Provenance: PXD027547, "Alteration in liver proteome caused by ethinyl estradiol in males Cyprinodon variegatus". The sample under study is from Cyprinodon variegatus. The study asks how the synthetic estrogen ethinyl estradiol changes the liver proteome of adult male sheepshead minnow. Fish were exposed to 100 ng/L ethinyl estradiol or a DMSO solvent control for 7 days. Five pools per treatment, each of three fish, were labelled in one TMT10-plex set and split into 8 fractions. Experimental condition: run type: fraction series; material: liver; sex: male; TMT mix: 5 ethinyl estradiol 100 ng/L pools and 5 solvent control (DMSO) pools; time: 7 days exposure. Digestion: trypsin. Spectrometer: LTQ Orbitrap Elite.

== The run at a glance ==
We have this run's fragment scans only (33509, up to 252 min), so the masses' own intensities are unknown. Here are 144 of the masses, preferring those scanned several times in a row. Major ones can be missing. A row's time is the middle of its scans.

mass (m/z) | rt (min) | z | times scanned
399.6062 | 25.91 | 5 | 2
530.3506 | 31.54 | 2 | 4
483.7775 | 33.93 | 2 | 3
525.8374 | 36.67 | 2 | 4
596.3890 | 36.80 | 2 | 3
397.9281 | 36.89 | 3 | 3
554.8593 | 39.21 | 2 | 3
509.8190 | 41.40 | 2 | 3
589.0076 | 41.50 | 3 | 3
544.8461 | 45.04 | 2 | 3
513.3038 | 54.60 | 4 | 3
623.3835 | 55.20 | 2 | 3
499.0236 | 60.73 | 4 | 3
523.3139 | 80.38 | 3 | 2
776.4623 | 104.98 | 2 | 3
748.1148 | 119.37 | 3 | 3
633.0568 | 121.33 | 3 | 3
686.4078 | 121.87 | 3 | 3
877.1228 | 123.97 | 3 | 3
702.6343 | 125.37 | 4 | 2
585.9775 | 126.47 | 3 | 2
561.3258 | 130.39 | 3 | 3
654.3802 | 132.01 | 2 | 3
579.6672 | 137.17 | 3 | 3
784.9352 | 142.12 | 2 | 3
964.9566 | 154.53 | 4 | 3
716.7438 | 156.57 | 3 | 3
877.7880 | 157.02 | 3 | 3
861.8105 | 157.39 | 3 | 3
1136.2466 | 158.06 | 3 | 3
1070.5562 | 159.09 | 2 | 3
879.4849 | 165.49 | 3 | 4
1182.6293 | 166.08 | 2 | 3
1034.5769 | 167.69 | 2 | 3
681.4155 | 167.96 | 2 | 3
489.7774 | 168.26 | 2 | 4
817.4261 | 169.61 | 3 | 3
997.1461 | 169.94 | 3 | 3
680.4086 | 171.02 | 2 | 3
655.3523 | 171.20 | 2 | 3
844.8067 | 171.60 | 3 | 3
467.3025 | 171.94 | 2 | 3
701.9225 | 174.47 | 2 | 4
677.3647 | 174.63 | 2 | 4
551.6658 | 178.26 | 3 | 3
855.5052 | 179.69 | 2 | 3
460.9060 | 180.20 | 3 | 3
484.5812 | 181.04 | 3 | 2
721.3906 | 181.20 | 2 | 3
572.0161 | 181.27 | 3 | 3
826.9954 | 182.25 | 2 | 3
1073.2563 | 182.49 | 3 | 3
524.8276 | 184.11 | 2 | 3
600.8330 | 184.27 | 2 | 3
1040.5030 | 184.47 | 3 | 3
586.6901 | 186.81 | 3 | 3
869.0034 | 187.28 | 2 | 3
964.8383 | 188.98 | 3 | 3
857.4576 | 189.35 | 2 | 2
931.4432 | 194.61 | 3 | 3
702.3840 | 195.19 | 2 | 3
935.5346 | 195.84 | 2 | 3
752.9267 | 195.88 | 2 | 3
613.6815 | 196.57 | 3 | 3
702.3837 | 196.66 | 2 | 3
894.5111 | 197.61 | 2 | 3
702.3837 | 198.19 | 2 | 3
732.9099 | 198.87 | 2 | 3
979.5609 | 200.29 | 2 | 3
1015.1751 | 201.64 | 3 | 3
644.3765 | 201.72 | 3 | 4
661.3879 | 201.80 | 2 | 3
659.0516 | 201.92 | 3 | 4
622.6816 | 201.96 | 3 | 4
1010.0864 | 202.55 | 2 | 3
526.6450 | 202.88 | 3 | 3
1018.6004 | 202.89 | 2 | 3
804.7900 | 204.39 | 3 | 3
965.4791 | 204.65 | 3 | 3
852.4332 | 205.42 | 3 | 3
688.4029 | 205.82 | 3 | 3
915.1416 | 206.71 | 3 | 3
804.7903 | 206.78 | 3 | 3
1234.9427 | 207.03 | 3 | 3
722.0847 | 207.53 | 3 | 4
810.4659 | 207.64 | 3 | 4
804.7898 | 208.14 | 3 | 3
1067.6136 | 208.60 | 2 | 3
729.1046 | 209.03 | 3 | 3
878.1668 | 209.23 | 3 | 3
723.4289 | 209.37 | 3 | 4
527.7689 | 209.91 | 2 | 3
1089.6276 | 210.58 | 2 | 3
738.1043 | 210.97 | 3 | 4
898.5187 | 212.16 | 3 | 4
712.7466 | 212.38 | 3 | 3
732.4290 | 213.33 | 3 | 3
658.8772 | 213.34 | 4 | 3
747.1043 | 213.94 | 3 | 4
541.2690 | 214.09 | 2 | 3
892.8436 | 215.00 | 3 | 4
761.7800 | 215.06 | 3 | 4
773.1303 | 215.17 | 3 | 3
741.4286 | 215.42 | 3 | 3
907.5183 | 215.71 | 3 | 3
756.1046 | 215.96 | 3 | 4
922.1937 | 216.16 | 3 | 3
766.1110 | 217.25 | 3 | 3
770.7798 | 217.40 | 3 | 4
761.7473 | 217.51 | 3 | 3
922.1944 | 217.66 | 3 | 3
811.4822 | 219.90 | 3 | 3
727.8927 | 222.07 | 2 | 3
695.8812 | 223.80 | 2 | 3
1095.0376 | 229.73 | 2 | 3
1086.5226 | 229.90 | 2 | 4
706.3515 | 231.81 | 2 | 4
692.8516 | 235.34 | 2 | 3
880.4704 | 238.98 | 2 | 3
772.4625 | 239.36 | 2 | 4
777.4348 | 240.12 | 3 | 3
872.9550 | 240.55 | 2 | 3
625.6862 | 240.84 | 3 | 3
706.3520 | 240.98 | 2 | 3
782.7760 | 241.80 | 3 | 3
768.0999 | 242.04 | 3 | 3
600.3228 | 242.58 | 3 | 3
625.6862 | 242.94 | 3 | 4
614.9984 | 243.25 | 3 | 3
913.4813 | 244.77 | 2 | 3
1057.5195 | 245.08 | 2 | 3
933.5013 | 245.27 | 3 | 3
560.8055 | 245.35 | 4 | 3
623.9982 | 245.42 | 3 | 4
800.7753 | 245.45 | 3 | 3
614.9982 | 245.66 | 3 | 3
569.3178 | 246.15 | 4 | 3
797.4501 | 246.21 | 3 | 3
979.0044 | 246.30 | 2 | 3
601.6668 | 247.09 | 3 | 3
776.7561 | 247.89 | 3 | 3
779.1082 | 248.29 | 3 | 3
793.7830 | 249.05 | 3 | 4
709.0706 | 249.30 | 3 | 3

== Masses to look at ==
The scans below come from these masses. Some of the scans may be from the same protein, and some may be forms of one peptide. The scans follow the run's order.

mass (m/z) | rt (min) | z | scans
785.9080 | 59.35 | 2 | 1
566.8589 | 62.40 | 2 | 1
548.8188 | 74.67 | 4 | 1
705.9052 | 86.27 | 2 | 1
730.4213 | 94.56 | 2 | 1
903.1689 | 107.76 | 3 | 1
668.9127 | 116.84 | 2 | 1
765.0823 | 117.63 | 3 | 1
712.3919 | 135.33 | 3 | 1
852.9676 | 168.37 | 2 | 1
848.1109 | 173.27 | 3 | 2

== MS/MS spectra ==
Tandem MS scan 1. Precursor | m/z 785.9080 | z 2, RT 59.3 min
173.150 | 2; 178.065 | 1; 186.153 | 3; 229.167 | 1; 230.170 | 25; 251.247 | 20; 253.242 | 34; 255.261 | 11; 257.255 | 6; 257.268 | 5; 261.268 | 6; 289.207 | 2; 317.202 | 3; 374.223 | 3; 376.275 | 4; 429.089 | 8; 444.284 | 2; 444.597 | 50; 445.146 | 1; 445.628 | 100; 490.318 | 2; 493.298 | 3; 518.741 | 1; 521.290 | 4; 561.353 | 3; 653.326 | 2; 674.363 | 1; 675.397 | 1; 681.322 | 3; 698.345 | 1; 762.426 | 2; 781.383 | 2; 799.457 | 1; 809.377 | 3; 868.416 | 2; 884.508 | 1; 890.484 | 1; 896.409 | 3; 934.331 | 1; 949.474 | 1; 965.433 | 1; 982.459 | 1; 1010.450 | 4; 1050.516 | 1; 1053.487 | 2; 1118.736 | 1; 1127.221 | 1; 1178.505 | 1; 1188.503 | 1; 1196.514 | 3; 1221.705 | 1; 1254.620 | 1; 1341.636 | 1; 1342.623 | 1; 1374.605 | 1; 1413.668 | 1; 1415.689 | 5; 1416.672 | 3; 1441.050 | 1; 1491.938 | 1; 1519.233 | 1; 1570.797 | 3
Putative IDs:
#1 (tmt)-SGFC(cam)QSNANK(tmt) [probable, 90%]
Protein: Protein AMBP (A0A3Q2E1V6)
Peaks accounted for: 230.170 tag ion; 289.207 a1+; 317.202 b1+; 374.223 b2+; 376.275 y1+; 490.318 y2+; 493.298 a3+; 521.290 b3+; 561.353 y3+; 653.326 a4+; 675.397 y4+; 681.322 b4+; 762.426 y5+; 781.383 a5+; 809.377 b5+; 868.416 a6+; 890.484 y6+; 896.409 b6+; 982.459 a7+; 1010.450 b7+; 1050.516 y7+; 1178.505 b9-NH3+; 1254.620 y9+; 1570.797 parent+

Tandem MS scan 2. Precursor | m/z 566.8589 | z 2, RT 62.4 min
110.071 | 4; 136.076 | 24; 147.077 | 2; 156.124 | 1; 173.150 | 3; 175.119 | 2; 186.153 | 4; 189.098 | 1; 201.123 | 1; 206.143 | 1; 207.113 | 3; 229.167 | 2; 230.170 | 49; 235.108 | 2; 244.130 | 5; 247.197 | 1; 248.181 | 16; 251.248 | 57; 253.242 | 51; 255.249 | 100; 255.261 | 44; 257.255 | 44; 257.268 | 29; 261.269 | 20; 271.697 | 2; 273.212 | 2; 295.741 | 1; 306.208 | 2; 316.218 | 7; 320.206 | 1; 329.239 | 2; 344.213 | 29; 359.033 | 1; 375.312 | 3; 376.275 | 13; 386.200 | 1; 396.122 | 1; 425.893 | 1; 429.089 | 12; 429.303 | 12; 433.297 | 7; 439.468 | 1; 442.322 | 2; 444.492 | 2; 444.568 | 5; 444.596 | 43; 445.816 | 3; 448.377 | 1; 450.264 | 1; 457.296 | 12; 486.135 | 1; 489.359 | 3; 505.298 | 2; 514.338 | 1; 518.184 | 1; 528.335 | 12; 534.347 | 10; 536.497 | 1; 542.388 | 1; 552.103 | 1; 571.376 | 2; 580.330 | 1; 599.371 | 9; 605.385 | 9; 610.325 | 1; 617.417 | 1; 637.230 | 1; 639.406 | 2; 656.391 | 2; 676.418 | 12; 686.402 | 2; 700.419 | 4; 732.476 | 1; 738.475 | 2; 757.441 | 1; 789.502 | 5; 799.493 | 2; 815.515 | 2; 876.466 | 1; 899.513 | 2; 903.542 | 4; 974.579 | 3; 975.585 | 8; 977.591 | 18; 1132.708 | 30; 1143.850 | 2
Putative IDs:
#1 (tmt)-NIAATGK(tmt) [confident, 99%]
Protein: Alpha-1,4 glucan phosphorylase (A0A3Q2CIL7)
Peaks accounted for: 230.170 tag ion; 316.218 a1+; 344.213 b1+; 376.275 y1+; 429.303 a2+; 433.297 y2+; 457.296 b2+; 528.335 b3+; 534.347 y3+; 571.376 a4+; 599.371 b4+; 605.385 y4+; 676.418 y5+; 700.419 b5+; 757.441 b6+; 789.502 y6+; 1132.708 parent+

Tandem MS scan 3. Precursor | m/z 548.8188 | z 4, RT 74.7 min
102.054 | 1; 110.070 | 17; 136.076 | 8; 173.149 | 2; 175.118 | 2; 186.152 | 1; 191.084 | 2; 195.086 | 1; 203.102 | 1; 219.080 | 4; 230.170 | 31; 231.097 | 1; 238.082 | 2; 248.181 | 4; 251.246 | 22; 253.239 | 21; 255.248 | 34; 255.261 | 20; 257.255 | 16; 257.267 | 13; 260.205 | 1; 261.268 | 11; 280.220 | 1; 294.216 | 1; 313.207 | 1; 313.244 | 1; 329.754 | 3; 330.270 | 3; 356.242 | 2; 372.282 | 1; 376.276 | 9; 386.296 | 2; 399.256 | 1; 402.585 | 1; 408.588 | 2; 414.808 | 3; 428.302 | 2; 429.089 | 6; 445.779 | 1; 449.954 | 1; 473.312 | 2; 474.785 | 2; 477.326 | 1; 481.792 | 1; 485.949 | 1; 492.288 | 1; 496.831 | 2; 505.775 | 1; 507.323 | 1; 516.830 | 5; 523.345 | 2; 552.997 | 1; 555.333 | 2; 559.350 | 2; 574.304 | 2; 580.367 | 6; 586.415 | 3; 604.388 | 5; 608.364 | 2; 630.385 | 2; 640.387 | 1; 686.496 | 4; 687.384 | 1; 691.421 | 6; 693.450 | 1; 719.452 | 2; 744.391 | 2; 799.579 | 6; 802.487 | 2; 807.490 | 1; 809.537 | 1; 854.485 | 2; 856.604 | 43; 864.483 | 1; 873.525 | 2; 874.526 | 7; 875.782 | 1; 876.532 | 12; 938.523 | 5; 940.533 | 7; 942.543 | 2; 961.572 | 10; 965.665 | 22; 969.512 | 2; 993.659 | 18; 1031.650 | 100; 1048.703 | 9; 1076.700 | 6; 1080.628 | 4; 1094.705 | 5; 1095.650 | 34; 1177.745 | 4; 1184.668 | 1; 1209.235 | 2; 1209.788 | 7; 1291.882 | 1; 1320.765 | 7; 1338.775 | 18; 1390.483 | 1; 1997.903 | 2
Putative IDs:
#1 (tmt)-K(tmt)VLGHTEDYSK(tmt)VE [confident, 99%]
Protein: Very-long-chain (3R)-3-hydroxyacyl-CoA dehydratase (A0A3Q2CZV6)
Peaks accounted for: 102.054 E immonium; 110.070 H immonium; 136.076 Y immonium; 230.170 tag ion; 294.216 b1++; 408.588 b7+++; 604.388 y3+; 686.496 b2+; 691.421 y4+; 799.579 b3+; 854.485 y5+; 856.604 b4+; 965.665 a5+; 969.512 y6+; 993.659 b5+; 1076.700 b6-H2O+; 1094.705 b6+; 1320.765 b8-H2O+; 1338.775 b8+

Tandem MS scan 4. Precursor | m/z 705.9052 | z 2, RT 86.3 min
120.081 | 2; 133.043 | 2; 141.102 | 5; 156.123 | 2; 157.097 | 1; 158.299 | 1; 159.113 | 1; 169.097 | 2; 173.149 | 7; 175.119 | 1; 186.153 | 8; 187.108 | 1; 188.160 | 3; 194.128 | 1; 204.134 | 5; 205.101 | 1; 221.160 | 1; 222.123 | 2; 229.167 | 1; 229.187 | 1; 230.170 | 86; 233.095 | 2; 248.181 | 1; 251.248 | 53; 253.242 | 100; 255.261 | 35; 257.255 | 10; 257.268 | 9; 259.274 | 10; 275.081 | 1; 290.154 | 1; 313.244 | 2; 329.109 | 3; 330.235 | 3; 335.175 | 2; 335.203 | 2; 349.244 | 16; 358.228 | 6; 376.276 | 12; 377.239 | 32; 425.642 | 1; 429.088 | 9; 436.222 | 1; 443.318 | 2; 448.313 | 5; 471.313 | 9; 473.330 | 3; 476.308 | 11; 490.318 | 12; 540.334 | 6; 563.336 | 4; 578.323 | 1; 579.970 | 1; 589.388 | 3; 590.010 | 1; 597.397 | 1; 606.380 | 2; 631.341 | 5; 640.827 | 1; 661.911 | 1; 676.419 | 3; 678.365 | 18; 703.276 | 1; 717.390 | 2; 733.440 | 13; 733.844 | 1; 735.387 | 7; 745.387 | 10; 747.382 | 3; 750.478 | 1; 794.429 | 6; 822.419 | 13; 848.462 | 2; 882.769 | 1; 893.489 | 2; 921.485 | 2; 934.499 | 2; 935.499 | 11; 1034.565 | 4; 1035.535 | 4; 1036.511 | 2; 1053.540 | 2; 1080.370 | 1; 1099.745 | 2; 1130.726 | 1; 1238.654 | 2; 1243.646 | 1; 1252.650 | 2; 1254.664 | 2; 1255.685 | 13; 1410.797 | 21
Putative IDs:
#1 (tmt)-FVSDGSVNK(tmt) [confident, 99%]
Protein: Metalloendopeptidase (A0A3Q2FRG9)
Peaks accounted for: 120.081 F immonium; 230.170 tag ion; 349.244 a1+; 376.276 y1+; 377.239 b1+; 448.313 a2+; 476.308 b2+; 490.318 y2+; 563.336 b3+; 589.388 y3+; 676.419 y4+; 678.365 b4+; 733.440 y5+; 735.387 b5+; 794.429 a6+; 822.419 b6+; 848.462 y6+; 893.489 a7+; 921.485 b7+; 935.499 y7+; 1034.565 y8+; 1035.535 b8+; 1410.797 parent+

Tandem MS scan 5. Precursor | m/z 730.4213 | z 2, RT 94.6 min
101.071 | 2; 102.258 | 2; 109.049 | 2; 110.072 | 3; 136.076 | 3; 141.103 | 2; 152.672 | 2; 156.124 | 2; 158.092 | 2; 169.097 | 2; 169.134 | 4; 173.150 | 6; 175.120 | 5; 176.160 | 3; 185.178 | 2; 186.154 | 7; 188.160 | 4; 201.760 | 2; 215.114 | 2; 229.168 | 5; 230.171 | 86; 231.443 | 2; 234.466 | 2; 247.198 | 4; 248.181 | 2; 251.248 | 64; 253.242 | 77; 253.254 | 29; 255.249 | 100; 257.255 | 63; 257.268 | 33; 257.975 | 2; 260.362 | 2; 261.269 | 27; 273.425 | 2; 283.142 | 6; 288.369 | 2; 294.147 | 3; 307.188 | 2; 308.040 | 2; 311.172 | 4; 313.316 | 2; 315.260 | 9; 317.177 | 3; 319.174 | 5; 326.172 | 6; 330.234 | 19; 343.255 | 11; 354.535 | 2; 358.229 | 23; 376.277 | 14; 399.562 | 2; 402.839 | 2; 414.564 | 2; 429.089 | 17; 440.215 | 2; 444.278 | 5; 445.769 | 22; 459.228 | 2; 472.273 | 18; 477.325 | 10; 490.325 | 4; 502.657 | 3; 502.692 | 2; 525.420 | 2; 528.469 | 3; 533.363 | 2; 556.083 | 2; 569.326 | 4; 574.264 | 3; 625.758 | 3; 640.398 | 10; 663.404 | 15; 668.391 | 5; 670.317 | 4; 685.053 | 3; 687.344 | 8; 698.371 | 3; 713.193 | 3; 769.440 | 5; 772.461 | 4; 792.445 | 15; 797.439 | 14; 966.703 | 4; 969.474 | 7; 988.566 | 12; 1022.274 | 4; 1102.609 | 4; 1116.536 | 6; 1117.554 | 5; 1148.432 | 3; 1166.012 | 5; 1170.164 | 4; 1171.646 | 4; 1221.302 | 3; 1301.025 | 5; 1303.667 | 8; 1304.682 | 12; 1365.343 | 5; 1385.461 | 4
Putative IDs:
#1 (tmt)-QNPVEWTK(tmt) [confident, 99%]
Protein: Alpha-1,4 glucan phosphorylase (A0A3Q2CIL7)
Peaks accounted for: 101.071 Q immonium; 230.171 tag ion; 330.234 a1+; 358.229 b1+; 376.277 y1+; 444.278 a2+; 472.273 b2+; 477.325 y2+; 569.326 b3+; 640.398 a4+; 663.404 y3+; 668.391 b4+; 769.440 a5+; 792.445 y4+; 797.439 b5+; 988.566 y6+; 1102.609 y7+

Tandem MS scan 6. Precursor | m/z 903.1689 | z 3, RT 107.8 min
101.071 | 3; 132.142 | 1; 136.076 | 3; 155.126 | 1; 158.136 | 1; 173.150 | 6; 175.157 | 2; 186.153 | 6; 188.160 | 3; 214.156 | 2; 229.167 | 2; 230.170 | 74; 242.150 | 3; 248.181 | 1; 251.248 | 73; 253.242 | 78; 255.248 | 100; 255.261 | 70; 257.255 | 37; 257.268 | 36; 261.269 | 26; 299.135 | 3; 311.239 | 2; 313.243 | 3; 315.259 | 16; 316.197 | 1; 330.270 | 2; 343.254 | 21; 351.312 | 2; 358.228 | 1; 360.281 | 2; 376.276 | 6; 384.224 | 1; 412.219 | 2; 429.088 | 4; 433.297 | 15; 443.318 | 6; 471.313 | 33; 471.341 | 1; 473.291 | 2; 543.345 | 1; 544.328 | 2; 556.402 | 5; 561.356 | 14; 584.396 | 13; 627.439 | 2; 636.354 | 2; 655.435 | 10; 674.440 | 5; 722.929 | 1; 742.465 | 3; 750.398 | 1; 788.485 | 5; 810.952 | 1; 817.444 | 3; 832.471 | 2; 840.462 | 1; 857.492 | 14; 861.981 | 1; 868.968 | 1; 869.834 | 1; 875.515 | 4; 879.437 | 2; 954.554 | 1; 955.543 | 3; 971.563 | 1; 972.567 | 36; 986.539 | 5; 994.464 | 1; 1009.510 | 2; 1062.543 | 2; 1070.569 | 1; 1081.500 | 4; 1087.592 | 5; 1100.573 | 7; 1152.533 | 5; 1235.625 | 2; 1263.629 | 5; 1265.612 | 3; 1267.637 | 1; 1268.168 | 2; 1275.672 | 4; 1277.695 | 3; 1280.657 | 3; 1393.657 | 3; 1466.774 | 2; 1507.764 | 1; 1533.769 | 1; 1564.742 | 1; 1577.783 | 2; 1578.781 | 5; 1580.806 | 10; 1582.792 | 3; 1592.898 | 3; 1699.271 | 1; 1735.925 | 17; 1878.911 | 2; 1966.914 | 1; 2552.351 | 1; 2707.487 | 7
Putative IDs:
#1 (tmt)-LQIASDENYK(tmt)DPSNLQGK(tmt) [confident, 99%]
Protein: Spectrin alpha, non-erythrocytic 1 (A0A3Q2FM46)
Peaks accounted for: 101.071 Q immonium; 136.076 Y immonium; 230.170 tag ion; 299.135 internal PSN; 315.259 a1+; 343.254 b1+; 376.276 y1+; 412.219 internal PSNL; 433.297 y2+; 443.318 a2+; 471.313 b2+; 543.345 y3-H2O+; 544.328 y3-NH3+; 556.402 a3+; 561.356 y3+; 584.396 b3+; 627.439 a4+; 636.354 internal YK(tmt)D; 655.435 b4+; 674.440 y4+; 722.929 y9++; 742.465 b5+; 750.398 internal NYK(tmt)D; 788.485 y5+; 810.952 b10++; 840.462 b6-NH3+; 857.492 b6+; 875.515 y6+; 954.554 y7-H2O+; 955.543 y7-NH3+; 972.567 y7+; 986.539 b7+; 1062.543 y15++; 1070.569 y8-NH3+; 1087.592 y8+; 1100.573 b8+; 1735.925 b11+; 2707.487 parent+

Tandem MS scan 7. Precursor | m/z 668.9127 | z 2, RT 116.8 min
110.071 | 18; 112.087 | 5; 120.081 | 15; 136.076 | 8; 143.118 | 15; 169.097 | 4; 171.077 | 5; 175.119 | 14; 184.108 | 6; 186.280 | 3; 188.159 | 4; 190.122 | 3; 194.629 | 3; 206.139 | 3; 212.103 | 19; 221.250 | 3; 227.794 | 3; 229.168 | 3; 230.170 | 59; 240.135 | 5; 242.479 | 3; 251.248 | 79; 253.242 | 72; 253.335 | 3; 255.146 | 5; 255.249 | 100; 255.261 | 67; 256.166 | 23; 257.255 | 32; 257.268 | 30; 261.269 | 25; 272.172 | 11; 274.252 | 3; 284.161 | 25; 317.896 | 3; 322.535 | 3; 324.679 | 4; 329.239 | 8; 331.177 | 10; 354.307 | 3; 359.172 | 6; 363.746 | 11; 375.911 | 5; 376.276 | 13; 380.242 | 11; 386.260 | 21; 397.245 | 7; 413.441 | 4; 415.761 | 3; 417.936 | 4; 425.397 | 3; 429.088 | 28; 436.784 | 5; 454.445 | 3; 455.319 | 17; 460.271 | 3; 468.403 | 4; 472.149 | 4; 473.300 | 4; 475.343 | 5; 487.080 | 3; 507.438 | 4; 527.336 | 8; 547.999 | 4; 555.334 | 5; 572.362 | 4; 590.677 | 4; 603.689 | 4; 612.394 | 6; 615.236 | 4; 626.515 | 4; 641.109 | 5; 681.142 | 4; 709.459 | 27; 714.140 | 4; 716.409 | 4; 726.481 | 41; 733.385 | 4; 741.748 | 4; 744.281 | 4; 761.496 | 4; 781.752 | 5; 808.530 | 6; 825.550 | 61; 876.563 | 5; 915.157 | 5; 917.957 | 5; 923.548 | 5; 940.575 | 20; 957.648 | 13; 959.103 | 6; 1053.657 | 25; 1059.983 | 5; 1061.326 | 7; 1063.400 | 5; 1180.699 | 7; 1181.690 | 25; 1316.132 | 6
Putative IDs:
#1 (ac)-AGILDVPK(tmt)PR [confident, 99%]
Protein: Replication protein A3 (A0A3Q2C6V8)
Peaks accounted for: 112.087 R-NH3 immonium; 171.077 b2+; 175.119 y1+; 230.170 tag ion; 255.146 y2-NH3+; 256.166 a3+; 272.172 y2+; 284.161 b3+; 397.245 b4+; 527.336 y7++; 612.394 y9++; 709.459 y4-NH3+; 726.481 y4+; 808.530 y5-NH3+; 825.550 y5+; 923.548 y6-NH3+; 940.575 y6+; 1053.657 y7+

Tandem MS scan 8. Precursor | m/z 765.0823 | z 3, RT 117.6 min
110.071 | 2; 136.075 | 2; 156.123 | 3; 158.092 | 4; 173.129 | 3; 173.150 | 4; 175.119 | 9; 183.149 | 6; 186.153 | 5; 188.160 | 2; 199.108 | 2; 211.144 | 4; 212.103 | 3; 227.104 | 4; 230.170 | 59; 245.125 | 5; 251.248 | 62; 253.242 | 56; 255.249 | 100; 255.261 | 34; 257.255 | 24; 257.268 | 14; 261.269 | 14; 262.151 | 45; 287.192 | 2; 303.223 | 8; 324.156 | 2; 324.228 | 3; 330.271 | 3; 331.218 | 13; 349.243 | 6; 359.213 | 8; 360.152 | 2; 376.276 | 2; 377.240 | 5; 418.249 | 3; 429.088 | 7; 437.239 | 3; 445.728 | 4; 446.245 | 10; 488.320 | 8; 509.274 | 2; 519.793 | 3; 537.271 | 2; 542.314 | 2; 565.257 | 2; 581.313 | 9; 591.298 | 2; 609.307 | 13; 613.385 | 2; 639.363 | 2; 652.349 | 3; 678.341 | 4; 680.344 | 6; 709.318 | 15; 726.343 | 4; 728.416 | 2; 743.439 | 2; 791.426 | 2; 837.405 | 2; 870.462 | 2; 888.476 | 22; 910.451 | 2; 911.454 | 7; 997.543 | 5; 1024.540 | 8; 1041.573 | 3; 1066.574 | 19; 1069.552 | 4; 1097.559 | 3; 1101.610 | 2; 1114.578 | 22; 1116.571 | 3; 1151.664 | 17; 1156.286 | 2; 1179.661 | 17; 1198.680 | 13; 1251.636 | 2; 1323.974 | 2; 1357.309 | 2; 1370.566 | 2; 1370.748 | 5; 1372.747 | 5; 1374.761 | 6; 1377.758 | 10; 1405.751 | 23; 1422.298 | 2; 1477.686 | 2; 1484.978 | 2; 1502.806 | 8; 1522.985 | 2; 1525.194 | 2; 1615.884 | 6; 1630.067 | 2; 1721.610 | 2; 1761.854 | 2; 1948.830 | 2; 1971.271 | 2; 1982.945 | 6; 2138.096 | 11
Putative IDs:
#1 (tmt)-FC(cam)GDK(tmt)LPEPIISTDSR [confident, 99%]
Protein: Metalloendopeptidase (A0A3Q2FRG9)
Peaks accounted for: 158.092 y1-NH3+; 175.119 y1+; 230.170 tag ion; 245.125 y2-NH3+; 262.151 y2+; 324.156 internal PEP; 324.228 internal PII; 349.243 a1+; 360.152 y3-NH3+; 377.240 b1+; 437.239 internal LPEP; 537.271 b2+; 565.257 y5+; 678.341 y6+; 709.318 b4+; 791.426 y7+; 870.462 y8-H2O+; 888.476 y8+; 1066.574 b5+; 1114.578 y10+; 1151.664 a6+; 1179.661 b6+; 1377.758 a8+; 1405.751 b8+; 1502.806 b9+; 1615.884 b10+

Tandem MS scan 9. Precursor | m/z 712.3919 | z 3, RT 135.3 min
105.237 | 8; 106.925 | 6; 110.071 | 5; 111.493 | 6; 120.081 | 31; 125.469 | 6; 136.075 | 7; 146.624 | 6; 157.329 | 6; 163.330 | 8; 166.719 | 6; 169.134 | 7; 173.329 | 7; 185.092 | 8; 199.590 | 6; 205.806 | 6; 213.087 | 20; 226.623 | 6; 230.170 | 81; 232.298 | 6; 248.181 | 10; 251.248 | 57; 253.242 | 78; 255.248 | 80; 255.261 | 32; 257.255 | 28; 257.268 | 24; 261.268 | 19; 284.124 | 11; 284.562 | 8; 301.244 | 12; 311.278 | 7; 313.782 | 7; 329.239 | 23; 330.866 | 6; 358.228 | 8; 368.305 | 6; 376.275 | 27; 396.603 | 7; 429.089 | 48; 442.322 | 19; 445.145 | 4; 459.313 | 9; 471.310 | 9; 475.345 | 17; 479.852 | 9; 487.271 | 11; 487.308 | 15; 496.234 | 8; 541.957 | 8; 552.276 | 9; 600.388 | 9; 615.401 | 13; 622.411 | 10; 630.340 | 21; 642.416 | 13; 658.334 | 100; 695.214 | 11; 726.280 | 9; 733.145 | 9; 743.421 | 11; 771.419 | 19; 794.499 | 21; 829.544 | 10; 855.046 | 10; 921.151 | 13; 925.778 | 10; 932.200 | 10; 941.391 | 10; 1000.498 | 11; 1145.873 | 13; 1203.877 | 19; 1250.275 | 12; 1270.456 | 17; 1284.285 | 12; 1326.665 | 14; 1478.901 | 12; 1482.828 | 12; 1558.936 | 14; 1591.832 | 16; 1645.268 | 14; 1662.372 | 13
Putative IDs:
#1 (tmt)-QEGNIFPNPDATFVK(tmt) [confident, 99%]
Protein: FACT complex subunit (A0A3Q2D3C2)
Peaks accounted for: 120.081 F immonium; 230.170 tag ion; 358.228 b1+; 376.275 y1+; 475.345 y2+; 487.271 b2+; 622.411 y3+; 630.340 a4+; 658.334 b4+; 743.421 a5+; 771.419 b5+; 794.499 y5+

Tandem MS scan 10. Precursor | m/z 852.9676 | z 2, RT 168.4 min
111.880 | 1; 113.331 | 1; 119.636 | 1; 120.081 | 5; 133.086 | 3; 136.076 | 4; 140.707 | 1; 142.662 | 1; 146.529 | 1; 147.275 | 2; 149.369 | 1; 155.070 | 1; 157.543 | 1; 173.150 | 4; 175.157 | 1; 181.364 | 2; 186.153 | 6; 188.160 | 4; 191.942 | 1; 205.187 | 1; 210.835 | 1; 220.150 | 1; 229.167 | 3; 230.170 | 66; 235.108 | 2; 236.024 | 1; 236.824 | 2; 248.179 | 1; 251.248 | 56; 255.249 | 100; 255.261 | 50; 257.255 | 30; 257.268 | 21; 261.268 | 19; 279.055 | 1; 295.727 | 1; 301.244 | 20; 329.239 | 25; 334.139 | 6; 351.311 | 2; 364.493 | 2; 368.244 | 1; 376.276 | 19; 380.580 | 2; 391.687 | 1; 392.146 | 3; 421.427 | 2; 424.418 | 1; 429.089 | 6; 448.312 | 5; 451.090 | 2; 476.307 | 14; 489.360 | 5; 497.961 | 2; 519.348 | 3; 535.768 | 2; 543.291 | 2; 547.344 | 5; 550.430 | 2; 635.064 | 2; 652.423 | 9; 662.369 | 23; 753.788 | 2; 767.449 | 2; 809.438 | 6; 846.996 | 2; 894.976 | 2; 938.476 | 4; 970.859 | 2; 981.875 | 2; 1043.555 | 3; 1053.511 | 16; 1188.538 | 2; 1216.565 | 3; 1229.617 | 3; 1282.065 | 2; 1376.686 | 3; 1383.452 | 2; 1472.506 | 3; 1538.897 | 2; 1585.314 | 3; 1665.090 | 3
Putative IDs:
#1 (tmt)-VFADFEDYIK(tmt) [confident, 99%]
Protein: Alpha-1,4 glucan phosphorylase (A0A3Q2CIL7)
Peaks accounted for: 120.081 F immonium; 136.076 Y immonium; 230.170 tag ion; 301.244 a1+; 329.239 b1+; 334.139 internal FAD; 376.276 y1+; 392.146 internal DFE; 448.312 a2+; 476.307 b2+; 489.360 y2+; 519.348 a3+; 547.344 b3+; 652.423 y3+; 662.369 b4+; 767.449 y4+; 809.438 b5+; 938.476 b6+; 1043.555 y6+; 1053.511 b7+; 1216.565 b8+; 1229.617 y8+; 1376.686 y9+

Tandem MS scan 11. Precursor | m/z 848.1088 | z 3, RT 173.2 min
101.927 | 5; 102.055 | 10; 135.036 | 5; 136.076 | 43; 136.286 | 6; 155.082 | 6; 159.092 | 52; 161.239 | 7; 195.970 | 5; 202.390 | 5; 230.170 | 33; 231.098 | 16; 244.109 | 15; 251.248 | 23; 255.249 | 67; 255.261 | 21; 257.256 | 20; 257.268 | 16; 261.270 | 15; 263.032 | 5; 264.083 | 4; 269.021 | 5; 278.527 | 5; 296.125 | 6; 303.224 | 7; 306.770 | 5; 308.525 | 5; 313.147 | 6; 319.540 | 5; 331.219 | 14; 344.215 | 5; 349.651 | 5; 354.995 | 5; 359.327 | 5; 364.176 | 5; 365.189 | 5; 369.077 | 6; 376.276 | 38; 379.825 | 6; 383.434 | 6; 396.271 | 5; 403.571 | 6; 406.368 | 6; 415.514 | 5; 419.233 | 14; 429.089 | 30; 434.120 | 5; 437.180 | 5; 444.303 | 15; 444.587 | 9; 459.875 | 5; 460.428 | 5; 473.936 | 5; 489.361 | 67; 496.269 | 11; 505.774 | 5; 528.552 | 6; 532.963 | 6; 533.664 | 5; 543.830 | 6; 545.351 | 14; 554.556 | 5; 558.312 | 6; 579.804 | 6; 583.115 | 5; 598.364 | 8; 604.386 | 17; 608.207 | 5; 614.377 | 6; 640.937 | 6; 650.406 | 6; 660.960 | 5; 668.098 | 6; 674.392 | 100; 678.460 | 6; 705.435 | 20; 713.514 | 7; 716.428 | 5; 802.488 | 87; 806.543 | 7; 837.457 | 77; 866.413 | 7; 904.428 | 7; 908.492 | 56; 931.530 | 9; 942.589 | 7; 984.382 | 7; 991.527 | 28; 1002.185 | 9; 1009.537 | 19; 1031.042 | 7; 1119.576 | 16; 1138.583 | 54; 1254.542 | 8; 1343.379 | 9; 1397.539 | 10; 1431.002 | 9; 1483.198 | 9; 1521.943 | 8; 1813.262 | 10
Putative IDs:
#1 (tmt)-TITEYATEVWGMEPTDLK(tmt) [confident, 99%]
Protein: Alpha-1,4 glucan phosphorylase (A0A3Q2CIL7)
Peaks accounted for: 102.055 E immonium; 136.076 Y immonium; 159.092 W immonium; 230.170 tag ion; 231.098 internal TE; 244.109 internal WG; 303.224 a1+; 331.219 b1+; 344.215 y4-H2O++; 376.276 y1+; 444.303 b2+; 489.361 y2+; 545.351 b3+; 604.386 y3+; 674.392 b4+; 705.435 y4+; 802.488 y5+; 837.457 b5+; 908.492 b6+; 931.530 y6+; 991.527 b7-H2O+; 1009.537 b7+; 1138.583 b8+

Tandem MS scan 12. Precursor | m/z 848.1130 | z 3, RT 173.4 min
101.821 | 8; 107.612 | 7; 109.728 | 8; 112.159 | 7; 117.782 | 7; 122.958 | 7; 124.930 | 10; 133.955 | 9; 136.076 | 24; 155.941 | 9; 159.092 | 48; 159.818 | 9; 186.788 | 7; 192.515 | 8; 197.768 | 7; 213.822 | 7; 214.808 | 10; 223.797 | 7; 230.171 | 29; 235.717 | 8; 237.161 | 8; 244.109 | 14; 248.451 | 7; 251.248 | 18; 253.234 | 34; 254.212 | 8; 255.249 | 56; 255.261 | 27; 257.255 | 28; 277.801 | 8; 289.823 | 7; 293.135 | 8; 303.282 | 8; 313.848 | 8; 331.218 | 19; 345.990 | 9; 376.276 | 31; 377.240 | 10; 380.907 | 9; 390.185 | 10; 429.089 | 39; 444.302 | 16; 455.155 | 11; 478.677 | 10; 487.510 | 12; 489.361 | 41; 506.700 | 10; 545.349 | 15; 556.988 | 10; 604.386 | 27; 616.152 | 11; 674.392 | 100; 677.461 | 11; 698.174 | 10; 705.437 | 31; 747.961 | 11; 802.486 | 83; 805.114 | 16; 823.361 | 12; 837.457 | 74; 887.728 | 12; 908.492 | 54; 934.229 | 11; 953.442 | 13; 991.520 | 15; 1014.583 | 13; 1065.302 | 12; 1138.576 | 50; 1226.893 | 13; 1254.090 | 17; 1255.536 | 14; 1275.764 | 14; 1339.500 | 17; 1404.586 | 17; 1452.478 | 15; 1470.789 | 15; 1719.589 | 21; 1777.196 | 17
The same precursor as scan 11 and at about the same time. Shared peaks include that scan's b5+, b6+, b8+, y1+, y2+, y3+, y4+ and y5+.
Putative IDs:
#1 (tmt)-TITEYATEVWGMEPTDLK(tmt) [confident, 99%]
Protein: Alpha-1,4 glucan phosphorylase (A0A3Q2CIL7)
Peaks accounted for: 136.076 Y immonium; 159.092 W immonium; 230.171 tag ion; 244.109 internal WG; 331.218 b1+; 376.276 y1+; 444.302 b2+; 489.361 y2+; 545.349 b3+; 604.386 y3+; 674.392 b4+; 705.437 y4+; 802.486 y5+; 837.457 b5+; 908.492 b6+; 991.520 b7-H2O+; 1138.576 b8+

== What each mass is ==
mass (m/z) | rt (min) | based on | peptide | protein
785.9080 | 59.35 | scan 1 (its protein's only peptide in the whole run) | (tmt)-SGFC(cam)QSNANK(tmt) | Protein AMBP (A0A3Q2E1V6) (rests on one peptide)
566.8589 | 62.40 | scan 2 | (tmt)-NIAATGK(tmt) | Alpha-1,4 glucan phosphorylase (A0A3Q2CIL7)
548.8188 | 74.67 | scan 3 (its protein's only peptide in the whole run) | (tmt)-K(tmt)VLGHTEDYSK(tmt)VE | Very-long-chain (3R)-3-hydroxyacyl-CoA dehydratase (A0A3Q2CZV6) (rests on one peptide)
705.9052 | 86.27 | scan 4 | (tmt)-FVSDGSVNK(tmt) | Metalloendopeptidase (A0A3Q2FRG9)
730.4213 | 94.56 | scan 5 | (tmt)-QNPVEWTK(tmt) | Alpha-1,4 glucan phosphorylase (A0A3Q2CIL7)
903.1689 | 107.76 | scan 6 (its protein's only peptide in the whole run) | (tmt)-LQIASDENYK(tmt)DPSNLQGK(tmt) | Spectrin alpha, non-erythrocytic 1 (A0A3Q2FM46) (rests on one peptide)
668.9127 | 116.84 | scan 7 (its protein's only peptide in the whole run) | (ac)-AGILDVPK(tmt)PR | Replication protein A3 (A0A3Q2C6V8) (rests on one peptide)
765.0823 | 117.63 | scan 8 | (tmt)-FC(cam)GDK(tmt)LPEPIISTDSR | Metalloendopeptidase (A0A3Q2FRG9)
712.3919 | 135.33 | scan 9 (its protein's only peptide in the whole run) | (tmt)-QEGNIFPNPDATFVK(tmt) | FACT complex subunit (A0A3Q2D3C2) (rests on one peptide)
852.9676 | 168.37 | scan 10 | (tmt)-VFADFEDYIK(tmt) | Alpha-1,4 glucan phosphorylase (A0A3Q2CIL7)
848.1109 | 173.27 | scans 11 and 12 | (tmt)-TITEYATEVWGMEPTDLK(tmt) | Alpha-1,4 glucan phosphorylase (A0A3Q2CIL7)

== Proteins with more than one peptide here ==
- Scans 2, 5, 10, 11 and 12: 4 peptides of Alpha-1,4 glucan phosphorylase (A0A3Q2CIL7). These scans cover residues 817-826, 836-843, 848-854 and 860-877 of its 898 residues.
- Scans 4 and 8: 2 peptides of Metalloendopeptidase (A0A3Q2FRG9). These scans cover residues 380-395 and 513-521 of its 970 residues.